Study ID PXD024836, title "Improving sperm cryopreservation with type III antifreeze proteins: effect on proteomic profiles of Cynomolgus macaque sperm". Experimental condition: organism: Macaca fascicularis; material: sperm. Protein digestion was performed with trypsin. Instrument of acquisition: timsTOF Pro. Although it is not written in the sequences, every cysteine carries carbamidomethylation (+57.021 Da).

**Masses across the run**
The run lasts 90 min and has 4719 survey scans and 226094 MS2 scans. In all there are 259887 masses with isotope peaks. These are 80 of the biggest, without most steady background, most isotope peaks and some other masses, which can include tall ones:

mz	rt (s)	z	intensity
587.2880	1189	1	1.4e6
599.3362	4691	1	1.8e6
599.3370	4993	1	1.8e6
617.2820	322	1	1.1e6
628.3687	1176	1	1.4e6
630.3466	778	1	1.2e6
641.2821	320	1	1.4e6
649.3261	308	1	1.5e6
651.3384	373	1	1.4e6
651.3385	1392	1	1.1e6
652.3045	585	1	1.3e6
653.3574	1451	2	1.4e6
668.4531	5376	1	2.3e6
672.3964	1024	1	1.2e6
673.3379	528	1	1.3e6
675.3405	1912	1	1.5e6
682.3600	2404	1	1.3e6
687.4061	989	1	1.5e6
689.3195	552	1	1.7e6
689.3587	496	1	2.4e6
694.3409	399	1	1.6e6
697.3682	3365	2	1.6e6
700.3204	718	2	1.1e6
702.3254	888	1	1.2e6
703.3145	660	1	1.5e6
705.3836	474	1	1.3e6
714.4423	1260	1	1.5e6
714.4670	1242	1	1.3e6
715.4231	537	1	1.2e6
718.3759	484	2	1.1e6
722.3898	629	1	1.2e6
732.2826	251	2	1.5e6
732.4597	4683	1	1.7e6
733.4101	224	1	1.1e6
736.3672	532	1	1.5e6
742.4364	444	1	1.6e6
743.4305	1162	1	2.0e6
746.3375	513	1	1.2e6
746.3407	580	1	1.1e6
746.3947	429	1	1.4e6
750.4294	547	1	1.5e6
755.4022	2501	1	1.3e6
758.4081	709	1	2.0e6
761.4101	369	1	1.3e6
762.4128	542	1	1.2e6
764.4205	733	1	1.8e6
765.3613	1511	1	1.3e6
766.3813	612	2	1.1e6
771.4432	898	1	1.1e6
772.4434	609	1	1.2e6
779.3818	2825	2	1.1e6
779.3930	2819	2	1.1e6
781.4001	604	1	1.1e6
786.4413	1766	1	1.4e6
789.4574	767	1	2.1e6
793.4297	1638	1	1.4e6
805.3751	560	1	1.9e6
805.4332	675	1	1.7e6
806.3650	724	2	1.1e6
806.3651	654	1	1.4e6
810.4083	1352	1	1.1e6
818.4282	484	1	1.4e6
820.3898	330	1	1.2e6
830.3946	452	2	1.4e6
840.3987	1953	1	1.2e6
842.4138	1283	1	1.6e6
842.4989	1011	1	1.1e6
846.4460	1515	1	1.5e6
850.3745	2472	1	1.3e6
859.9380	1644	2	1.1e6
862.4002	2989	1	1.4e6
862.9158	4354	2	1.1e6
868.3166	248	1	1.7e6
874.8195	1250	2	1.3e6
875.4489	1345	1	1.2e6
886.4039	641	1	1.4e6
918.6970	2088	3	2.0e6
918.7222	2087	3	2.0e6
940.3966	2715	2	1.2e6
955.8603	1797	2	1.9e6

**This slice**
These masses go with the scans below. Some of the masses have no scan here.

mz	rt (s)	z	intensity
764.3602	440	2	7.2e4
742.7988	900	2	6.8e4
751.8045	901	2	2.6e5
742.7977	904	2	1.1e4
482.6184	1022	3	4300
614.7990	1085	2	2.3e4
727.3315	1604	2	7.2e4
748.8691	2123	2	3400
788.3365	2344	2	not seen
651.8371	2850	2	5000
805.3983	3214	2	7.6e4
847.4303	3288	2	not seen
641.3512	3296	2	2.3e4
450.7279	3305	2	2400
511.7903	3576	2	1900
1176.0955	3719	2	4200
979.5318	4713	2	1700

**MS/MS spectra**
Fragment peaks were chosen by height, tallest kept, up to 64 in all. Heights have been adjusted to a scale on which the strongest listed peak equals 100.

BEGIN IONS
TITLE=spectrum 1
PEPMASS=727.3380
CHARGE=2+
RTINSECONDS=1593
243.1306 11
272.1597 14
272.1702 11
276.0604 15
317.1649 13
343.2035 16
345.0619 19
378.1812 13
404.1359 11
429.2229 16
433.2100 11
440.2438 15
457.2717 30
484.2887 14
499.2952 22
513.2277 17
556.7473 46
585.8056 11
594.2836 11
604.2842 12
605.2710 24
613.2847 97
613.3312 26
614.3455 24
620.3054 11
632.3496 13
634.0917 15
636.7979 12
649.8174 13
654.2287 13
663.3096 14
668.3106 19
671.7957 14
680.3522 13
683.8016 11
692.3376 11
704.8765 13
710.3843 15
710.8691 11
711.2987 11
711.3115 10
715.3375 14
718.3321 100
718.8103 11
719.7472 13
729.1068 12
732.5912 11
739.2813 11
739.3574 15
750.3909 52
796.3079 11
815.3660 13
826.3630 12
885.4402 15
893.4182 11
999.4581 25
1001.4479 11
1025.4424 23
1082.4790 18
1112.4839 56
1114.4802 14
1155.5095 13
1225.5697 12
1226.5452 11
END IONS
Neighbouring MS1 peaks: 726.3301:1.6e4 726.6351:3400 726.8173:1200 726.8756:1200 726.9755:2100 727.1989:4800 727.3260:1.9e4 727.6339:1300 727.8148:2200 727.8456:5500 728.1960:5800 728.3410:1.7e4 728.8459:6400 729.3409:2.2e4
Peptide call: EVLSCDHNGGLPR - 0.99
Fragment matches: y2 = 272.1702, int(CD) = 276.0604, b4 = 429.2229, y8²⁺ = 433.2100, y5 = 499.2952, y9²⁺ = 513.2277, y10²⁺ = 556.7473, y11-H2O²⁺ = 604.2842, y11²⁺ = 613.2847, y6 = 613.3312, precursor-H2O²⁺ = 718.3321, y7 = 750.3909, y9 = 1025.4424, y10 = 1112.4839, y11 = 1225.5697

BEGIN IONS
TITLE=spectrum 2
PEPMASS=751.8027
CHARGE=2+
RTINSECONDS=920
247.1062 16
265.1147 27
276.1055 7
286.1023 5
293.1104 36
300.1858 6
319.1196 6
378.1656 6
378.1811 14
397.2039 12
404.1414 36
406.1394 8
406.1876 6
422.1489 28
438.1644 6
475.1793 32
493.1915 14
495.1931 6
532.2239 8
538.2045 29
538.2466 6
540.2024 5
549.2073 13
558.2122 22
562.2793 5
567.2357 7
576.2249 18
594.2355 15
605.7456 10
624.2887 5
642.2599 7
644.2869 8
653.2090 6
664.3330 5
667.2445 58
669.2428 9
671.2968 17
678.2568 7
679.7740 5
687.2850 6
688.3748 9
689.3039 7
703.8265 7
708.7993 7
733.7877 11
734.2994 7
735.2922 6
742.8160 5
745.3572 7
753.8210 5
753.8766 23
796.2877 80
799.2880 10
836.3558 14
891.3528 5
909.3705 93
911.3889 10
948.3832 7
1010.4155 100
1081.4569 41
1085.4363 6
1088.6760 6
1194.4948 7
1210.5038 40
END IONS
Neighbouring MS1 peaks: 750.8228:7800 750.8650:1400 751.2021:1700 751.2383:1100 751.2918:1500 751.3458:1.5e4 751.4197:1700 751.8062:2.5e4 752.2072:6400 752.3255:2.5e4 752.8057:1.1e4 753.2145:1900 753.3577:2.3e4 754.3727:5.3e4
Peptide call: EYEATLEECCAK - 0.99
Fragment matches: a2 = 265.1147, b2 = 293.1104, y3 = 378.1811, b3-H2O = 404.1414, b3 = 422.1489, b4-H2O = 475.1793, b4 = 493.1915, y9-H2O²⁺ = 532.2239, y4 = 538.2045, b5-H2O = 576.2249, b5 = 594.2355, y10²⁺ = 605.7456, y5 = 667.2445, y11²⁺ = 687.2850, b6-H2O = 689.3039, y6 = 796.2877, b7 = 836.3558, y7-H2O = 891.3528, y7 = 909.3705, y8 = 1010.4155, y9 = 1081.4569, y10 = 1210.5038

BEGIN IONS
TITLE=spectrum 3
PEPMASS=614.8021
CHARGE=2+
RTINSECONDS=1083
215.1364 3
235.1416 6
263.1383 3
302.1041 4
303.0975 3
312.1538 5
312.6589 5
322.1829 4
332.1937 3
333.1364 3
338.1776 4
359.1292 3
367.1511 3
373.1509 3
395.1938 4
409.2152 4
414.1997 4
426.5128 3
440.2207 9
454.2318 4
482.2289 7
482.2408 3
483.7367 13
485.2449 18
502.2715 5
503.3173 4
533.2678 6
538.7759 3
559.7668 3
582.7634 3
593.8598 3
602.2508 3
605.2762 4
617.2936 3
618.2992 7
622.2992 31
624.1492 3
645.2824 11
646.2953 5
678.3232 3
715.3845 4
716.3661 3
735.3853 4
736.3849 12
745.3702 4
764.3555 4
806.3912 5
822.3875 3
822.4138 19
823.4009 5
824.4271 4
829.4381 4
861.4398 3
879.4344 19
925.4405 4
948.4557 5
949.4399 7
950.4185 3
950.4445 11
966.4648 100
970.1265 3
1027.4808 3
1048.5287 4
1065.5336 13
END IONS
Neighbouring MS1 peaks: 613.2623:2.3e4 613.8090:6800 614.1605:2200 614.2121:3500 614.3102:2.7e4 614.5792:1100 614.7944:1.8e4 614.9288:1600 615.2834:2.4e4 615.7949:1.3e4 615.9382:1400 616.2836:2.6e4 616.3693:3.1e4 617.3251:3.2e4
Peptide call: YVSGSLHYFR - 0.99
Fragment matches: a2 = 235.1416, b2 = 263.1383, y2 = 322.1829, int(SLH) = 338.1776, y7²⁺ = 440.2207, y8²⁺ = 483.7367, y3 = 485.2449, y9²⁺ = 533.2678, y4-NH3 = 605.2762, y4 = 622.2992, y5 = 735.3853, y6 = 822.4138, y7 = 879.4344, y8-H2O = 948.4557, y8-NH3 = 949.4399, y8 = 966.4648, y9 = 1065.5336

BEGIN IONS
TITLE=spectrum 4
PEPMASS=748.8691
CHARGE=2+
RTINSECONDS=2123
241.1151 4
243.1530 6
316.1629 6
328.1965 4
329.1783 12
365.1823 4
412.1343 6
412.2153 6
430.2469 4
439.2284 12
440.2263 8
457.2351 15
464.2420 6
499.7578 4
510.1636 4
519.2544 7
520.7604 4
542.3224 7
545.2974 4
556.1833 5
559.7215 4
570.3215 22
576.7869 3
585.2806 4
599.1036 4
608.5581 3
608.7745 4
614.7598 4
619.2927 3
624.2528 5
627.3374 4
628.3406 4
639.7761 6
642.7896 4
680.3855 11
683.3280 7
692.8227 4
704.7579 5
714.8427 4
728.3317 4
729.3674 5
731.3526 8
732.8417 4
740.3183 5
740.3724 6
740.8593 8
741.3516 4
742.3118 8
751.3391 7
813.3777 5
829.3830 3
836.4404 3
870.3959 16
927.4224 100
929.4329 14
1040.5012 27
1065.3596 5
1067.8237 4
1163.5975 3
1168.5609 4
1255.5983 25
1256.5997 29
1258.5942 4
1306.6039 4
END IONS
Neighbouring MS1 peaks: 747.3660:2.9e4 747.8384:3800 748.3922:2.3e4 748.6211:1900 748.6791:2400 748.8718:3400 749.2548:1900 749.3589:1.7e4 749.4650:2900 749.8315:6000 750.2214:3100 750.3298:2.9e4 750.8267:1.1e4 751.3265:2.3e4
Peptide call: IQSQIGGEFQSFR - 0.99
Fragment matches: b3 = 329.1783, b4-H2O = 439.2284, b4 = 457.2351, y4-H2O = 519.2544, y9²⁺ = 520.7604, a5 = 542.3224, b5 = 570.3215, y11-H2O²⁺ = 619.2927, b6 = 627.3374, y12-H2O²⁺ = 683.3280, y6 = 813.3777, y7 = 870.3959, y8 = 927.4224, y9 = 1040.5012, y10 = 1168.5609, y11 = 1255.5983, y11 iso1 = 1256.5997

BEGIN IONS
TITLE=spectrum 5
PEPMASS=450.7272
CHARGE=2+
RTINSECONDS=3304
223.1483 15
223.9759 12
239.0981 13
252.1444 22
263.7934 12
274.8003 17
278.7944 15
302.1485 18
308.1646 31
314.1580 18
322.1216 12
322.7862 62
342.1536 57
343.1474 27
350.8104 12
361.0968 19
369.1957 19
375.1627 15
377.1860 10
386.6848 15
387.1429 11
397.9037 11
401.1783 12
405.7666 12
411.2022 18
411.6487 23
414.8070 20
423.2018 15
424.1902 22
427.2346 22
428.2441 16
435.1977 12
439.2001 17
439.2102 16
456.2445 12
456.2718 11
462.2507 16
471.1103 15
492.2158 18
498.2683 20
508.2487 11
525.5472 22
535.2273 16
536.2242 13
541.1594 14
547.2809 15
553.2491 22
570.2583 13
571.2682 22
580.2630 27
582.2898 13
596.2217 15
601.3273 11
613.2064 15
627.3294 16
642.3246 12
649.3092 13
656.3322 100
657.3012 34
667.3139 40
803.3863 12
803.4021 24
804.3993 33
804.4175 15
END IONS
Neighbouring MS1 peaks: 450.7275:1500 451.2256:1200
Peptide call: PFGHLDSK - 0.95
Fragment matches: b3 = 302.1485, b4 = 439.2102, y4 = 462.2507, y5-NH3 = 582.2898, b6-H2O = 649.3092, y6 = 656.3322, b6 = 667.3139, y7 = 803.4021

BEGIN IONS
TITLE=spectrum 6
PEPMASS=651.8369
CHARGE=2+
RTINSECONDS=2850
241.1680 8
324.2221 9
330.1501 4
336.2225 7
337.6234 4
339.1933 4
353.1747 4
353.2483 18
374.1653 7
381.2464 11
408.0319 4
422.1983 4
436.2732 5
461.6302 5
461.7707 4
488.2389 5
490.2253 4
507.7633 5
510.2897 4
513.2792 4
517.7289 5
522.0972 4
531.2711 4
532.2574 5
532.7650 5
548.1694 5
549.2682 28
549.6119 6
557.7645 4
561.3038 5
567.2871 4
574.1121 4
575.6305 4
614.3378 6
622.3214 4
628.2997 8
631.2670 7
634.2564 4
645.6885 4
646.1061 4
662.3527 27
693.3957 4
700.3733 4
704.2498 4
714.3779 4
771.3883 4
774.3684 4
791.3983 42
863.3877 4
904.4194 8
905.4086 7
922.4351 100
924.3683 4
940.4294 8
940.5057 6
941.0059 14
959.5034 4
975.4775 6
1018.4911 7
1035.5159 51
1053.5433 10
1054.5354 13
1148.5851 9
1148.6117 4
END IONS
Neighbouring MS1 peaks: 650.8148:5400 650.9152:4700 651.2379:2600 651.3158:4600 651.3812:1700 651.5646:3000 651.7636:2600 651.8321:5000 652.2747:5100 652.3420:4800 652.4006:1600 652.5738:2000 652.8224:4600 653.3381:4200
Peptide call: GPILMELQT(-h2o)YR - 0.75
Fragment matches: int(PIL) = 324.2221, a4 = 353.2483, b4 = 381.2464, y4-H2O = 531.2711, y4 = 549.2682, y5 = 662.3527, y6-NH3 = 774.3684, y6 = 791.3983, y7-H2O = 904.4194, y7-NH3 = 905.4086, y7 = 922.4351, y8-NH3 = 1018.4911, y8 = 1035.5159, y9 = 1148.6117

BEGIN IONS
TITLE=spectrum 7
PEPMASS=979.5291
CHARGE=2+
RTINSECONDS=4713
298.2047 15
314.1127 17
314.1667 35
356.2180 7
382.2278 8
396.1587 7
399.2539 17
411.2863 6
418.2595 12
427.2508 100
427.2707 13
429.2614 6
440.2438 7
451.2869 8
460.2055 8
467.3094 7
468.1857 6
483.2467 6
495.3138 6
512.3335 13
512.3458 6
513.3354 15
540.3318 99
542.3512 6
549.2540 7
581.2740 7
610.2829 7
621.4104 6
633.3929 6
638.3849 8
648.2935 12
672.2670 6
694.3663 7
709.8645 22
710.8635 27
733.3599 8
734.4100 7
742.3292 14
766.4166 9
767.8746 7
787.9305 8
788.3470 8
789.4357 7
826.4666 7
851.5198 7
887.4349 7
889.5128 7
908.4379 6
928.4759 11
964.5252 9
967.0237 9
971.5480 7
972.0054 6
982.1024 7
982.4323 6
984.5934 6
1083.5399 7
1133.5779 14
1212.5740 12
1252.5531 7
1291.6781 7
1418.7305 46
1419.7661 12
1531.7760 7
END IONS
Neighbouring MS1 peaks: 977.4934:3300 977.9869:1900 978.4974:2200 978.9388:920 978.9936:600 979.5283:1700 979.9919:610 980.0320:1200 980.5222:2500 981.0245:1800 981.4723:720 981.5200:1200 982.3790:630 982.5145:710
Peptide call: LAELIPTSPCLMTLISAK - 0.60
Fragment matches: b3 = 314.1667, a4 = 399.2539, y4 = 418.2595, b4 = 427.2508, y5-H2O = 513.3354, b5 = 540.3318, y13²⁺ = 709.8645, y14²⁺ = 766.4166, y10 = 1133.5779, y13 = 1418.7305

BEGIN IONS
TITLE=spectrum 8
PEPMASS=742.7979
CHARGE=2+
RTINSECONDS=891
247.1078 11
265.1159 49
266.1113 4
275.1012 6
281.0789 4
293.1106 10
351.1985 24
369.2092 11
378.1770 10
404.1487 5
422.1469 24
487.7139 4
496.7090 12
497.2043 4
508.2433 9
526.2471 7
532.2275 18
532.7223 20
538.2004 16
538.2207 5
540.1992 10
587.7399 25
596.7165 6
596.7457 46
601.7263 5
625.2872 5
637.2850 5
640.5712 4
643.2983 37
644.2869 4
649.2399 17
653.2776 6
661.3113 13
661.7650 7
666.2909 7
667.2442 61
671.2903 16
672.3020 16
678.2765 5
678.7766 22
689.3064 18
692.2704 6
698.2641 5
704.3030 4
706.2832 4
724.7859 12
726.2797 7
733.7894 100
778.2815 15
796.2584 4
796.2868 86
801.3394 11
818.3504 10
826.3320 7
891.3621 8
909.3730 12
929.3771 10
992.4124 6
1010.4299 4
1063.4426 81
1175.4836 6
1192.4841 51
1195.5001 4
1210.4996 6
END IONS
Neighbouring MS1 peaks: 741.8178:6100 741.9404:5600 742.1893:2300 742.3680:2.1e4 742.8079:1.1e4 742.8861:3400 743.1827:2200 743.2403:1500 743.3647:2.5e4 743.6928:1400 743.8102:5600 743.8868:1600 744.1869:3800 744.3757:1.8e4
Peptide call: not identified

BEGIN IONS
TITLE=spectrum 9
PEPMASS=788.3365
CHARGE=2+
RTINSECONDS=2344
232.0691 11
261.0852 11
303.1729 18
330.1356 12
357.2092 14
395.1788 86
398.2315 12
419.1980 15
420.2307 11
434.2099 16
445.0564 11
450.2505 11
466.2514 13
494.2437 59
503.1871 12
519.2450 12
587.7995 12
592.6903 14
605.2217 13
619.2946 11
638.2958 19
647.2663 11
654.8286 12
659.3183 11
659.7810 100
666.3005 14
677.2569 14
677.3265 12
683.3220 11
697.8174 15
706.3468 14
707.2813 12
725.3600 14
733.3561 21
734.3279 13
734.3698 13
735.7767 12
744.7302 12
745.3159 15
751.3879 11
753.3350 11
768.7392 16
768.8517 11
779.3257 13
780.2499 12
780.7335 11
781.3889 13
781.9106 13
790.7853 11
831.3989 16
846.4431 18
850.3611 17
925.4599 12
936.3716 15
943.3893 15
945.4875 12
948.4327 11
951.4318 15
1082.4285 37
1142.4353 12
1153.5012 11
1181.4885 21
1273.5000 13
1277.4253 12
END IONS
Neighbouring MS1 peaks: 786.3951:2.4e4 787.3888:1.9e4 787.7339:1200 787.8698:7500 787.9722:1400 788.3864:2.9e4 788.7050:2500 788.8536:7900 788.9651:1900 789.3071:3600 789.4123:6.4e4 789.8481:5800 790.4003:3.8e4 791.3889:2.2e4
Peptide call: AWHVGDFEDTDQR - 0.99
Fragment matches: y2 = 303.1729, b3 = 395.1788, a4 = 466.2514, b4 = 494.2437, y4 = 519.2450, a6 = 638.2958, y11²⁺ = 659.7810, b6 = 666.3005, y6-H2O = 745.3159, precursor-H2O²⁺ = 779.3257, y9 = 1082.4285, y10 = 1181.4885, b11 = 1273.5000

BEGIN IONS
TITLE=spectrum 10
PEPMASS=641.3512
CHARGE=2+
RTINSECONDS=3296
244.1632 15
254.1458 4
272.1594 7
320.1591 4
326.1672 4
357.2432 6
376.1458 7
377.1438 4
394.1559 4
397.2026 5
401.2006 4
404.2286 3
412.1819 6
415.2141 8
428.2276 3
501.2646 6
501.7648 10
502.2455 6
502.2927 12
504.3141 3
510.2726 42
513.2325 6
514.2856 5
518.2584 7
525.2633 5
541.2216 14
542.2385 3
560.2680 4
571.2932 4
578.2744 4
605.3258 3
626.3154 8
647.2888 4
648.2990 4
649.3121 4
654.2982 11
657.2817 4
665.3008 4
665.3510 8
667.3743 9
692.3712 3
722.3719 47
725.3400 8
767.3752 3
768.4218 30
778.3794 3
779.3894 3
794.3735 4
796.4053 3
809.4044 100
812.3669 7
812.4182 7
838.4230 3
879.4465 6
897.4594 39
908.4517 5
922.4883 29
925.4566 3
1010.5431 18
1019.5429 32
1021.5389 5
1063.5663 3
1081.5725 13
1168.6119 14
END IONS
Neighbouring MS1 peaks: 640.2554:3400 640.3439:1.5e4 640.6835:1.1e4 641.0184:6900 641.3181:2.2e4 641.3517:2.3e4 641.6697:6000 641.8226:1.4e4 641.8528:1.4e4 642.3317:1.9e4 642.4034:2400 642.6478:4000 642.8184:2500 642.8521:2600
Peptide call: LSALETYFIPK - 0.99
Fragment matches: y2 = 244.1632, b3-H2O = 254.1458, b3 = 272.1594, y3 = 357.2432, int(ETY-H2O) = 376.1458, int(ETY) = 394.1559, int(SALE) = 401.2006, int(TYF) = 412.1819, int(ALET) = 415.2141, y4 = 504.3141, b5 = 514.2856, int(TYFI) = 525.2633, int(ETYF) = 541.2216, y5 = 667.3743, y6 = 768.4218, b7 = 778.3794, y7-H2O = 879.4465, y7 = 897.4594, b8 = 925.4566, y8 = 1010.5431, y9-H2O = 1063.5663, y9 = 1081.5725, y10 = 1168.6119
Likely also present: DFPLSGYVEVR (2+, m/z 641.32): y4 = 502.2927, b5 = 560.2680, y5 = 665.3510, y6 = 722.3719, y7 = 809.4044, y8 = 922.4883, y9 = 1019.5429

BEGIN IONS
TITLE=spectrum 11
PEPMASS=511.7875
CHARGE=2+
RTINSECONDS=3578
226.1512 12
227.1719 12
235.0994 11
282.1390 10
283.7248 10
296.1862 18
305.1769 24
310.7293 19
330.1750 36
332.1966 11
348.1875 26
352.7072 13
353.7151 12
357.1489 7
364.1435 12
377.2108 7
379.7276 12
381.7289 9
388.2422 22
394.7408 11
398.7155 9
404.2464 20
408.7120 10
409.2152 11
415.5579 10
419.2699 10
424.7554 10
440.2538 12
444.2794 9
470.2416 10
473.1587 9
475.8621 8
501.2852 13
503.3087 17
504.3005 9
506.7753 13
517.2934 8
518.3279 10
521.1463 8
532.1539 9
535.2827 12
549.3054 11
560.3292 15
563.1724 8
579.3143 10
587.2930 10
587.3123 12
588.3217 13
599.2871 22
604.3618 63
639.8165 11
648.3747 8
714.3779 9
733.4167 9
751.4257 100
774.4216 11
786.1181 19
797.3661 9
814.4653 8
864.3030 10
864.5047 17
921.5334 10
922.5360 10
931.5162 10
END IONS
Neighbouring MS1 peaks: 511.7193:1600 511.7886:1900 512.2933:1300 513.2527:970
Peptide call: TGIFSLVTGK - 0.90
Fragment matches: y3 = 305.1769, int(IFS-H2O) = 330.1750, int(IFS) = 348.1875, y4 = 404.2464, y6 = 604.3618, y7-H2O = 733.4167, y7 = 751.4257, y8 = 864.5047, y9 = 921.5334, y9 iso1 = 922.5360

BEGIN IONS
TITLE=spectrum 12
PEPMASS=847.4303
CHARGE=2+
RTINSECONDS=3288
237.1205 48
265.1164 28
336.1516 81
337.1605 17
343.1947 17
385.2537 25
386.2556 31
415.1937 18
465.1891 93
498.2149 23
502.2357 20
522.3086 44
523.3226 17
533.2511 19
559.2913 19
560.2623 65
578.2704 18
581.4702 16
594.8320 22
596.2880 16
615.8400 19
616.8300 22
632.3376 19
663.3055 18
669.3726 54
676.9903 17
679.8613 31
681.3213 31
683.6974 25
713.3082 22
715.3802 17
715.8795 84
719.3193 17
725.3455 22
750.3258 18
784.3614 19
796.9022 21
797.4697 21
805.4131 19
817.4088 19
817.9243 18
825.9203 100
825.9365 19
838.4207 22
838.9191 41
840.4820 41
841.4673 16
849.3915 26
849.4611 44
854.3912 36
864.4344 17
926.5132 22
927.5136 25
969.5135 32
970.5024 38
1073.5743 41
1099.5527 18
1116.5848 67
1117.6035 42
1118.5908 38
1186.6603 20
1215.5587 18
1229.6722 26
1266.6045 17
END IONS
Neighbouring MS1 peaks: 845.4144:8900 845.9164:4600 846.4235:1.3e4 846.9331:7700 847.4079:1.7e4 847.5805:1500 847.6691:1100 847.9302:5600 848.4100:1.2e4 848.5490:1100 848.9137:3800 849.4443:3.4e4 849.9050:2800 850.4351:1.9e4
Peptide call: TYAEIFEK(carb)FHPIR - 0.90
Fragment matches: a2 = 237.1205, b2 = 265.1164, b3 = 336.1516, y3 = 385.2537, b4 = 465.1891, y4 = 522.3086, b5-H2O = 560.2623, b9-NH3²⁺ = 578.2704, y5 = 669.3726, y10²⁺ = 679.8613, y11²⁺ = 715.3802, b6 = 725.3455, y12²⁺ = 796.9022, precursor-H2O²⁺ = 838.4207, precursor-NH3²⁺ = 838.9191, y6 = 840.4820, b7 = 854.3912, y7 = 969.5135, y8-NH3 = 1099.5527, y8 = 1116.5848, y9 = 1229.6722

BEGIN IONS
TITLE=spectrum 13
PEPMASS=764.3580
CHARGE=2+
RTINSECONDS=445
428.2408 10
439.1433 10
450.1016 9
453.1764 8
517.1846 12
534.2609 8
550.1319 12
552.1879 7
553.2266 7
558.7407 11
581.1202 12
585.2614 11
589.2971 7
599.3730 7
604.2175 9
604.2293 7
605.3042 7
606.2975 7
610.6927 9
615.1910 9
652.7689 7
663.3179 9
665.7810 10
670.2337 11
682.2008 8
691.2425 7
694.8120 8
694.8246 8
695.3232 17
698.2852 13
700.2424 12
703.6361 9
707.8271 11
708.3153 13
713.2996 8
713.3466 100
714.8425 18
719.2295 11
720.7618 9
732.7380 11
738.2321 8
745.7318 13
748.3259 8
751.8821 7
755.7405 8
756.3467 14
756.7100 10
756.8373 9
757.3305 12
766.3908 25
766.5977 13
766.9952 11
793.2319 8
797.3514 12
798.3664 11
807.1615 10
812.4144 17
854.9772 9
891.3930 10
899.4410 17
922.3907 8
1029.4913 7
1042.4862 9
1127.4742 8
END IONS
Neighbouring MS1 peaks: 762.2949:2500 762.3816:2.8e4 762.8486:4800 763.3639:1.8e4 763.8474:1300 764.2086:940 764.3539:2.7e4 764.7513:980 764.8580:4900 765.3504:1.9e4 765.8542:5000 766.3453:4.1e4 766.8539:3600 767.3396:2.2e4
Peptide call: IVGDDESVPTGSHSK - 0.90
Fragment matches: b7-H2O = 698.2852, y14²⁺ = 707.8271, y7 = 713.3466, y8 = 812.4144, y9 = 899.4410

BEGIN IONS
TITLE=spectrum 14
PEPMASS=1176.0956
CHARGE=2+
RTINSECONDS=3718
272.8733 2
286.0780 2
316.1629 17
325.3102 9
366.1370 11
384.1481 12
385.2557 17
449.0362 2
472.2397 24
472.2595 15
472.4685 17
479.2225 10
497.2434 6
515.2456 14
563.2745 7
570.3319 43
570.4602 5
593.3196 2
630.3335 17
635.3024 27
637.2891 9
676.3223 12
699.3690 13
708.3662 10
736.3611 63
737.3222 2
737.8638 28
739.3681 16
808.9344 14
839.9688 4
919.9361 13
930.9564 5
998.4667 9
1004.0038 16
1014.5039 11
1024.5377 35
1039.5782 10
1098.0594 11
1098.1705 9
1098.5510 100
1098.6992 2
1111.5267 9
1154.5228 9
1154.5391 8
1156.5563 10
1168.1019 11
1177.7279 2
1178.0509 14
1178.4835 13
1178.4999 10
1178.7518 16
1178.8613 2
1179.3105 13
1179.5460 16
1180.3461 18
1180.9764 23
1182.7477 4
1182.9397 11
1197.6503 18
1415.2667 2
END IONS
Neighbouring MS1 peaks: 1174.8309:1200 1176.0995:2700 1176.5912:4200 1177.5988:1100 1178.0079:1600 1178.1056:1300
Peptide call: GVPAFYTPTGYGTLVQEGGAPIR - 0.80
Fragment matches: int(PAF) = 316.1629, y3 = 385.2557, b5 = 472.2595, int(PAFY) = 479.2225, y6 = 570.3319, b6 = 635.3024, y7 = 699.3690, a7 = 708.3662, b7 = 736.3611, y10 = 1039.5782, y21²⁺ = 1098.0594, b11 = 1154.5391, y12 = 1197.6503

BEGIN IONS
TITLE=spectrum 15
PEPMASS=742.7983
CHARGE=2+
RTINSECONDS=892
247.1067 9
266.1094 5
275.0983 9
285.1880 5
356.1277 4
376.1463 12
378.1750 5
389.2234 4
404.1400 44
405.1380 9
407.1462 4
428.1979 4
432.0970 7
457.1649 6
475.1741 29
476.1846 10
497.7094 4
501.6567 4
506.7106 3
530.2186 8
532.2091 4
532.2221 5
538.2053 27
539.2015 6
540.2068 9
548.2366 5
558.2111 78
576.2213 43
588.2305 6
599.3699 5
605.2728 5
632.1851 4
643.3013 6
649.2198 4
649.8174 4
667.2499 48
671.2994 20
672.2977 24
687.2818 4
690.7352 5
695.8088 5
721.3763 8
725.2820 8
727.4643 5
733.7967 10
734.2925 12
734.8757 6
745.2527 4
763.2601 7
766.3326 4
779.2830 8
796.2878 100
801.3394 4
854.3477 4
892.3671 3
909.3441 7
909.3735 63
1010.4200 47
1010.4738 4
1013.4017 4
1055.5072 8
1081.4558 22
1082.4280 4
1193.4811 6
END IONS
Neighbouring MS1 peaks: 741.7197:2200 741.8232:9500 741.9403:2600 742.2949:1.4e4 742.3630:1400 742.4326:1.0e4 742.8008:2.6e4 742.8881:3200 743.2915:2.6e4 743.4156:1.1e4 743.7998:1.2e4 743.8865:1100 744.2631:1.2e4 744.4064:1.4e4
Compared with scan 2, the neutral mass is about 18.01 Da lighter. Shared peaks include that scan's y3, y4, y5, y6, y7, y8, y9 and y11²⁺. Moved by the same mass: that scan's b2 to 275.0983, b3 to 404.1400, b4 to 475.1741, b5 to 576.2213.
Peptide call: E(-h2o)YEATLEECCAK - 0.75 / EYE(-h2o)ATLEECCAK - 0.15
The peaks do not settle the modification site.
Fragment matches, assuming the first: a2 = 247.1067, b2 = 275.0983, a3 = 376.1463, y3 = 378.1750, b3 = 404.1400, b4-H2O = 457.1649, b4 = 475.1741, y9-H2O²⁺ = 532.2221, y4 = 538.2053, b5-H2O = 558.2111, b5 = 576.2213, y5 = 667.2499, b6-H2O = 671.2994, y11²⁺ = 687.2818, precursor-H2O²⁺ = 733.7967, precursor-NH3²⁺ = 734.2925, y6 = 796.2878, y7 = 909.3735, y8 = 1010.4200, y9 = 1081.4558, y10-NH3 = 1193.4811

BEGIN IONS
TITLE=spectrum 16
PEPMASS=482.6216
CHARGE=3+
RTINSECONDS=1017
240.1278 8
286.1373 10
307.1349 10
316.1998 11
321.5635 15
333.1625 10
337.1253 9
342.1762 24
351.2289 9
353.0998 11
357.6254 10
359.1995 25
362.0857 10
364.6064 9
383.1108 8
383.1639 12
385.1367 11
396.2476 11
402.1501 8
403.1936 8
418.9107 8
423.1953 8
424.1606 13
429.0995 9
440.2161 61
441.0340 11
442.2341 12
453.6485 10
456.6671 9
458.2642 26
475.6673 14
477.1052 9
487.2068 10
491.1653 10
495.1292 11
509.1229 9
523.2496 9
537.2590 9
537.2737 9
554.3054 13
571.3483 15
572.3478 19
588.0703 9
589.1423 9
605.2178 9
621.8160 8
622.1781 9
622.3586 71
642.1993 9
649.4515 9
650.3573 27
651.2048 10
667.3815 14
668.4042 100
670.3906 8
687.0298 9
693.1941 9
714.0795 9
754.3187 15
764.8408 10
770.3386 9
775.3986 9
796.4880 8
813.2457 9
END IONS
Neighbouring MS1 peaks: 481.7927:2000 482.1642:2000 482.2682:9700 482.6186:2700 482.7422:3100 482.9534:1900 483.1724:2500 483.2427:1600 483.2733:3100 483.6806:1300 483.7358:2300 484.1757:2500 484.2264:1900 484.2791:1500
Peptide call: RPADPLKPLVPSR - 0.99
Fragment matches: y3-NH3 = 342.1762, y3 = 359.1995, b4-NH3 = 423.1953, b4 = 440.2161, y4 = 458.2642, b5 = 537.2737, y5 = 571.3483, a6 = 622.3586, b6 = 650.3573, y6 = 668.4042, y7 = 796.4880

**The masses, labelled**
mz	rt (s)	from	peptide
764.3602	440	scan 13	IVGDDESVPTGSHSK
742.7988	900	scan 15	E(-h2o)YEATLEECCAK (site uncertain)
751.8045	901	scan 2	EYEATLEECCAK
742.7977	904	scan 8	not assigned
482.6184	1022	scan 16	RPADPLKPLVPSR
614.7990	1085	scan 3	YVSGSLHYFR
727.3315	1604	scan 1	EVLSCDHNGGLPR
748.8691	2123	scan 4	IQSQIGGEFQSFR
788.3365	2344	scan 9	AWHVGDFEDTDQR
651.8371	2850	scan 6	GPILMELQT(-h2o)YR (uncertain)
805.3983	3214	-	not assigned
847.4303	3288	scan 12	TYAEIFEK(carb)FHPIR
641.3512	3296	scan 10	LSALETYFIPK
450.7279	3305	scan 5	PFGHLDSK
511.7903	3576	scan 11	TGIFSLVTGK
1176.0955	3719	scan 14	GVPAFYTPTGYGTLVQEGGAPIR (uncertain)
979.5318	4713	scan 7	LAELIPTSPCLMTLISAK (uncertain)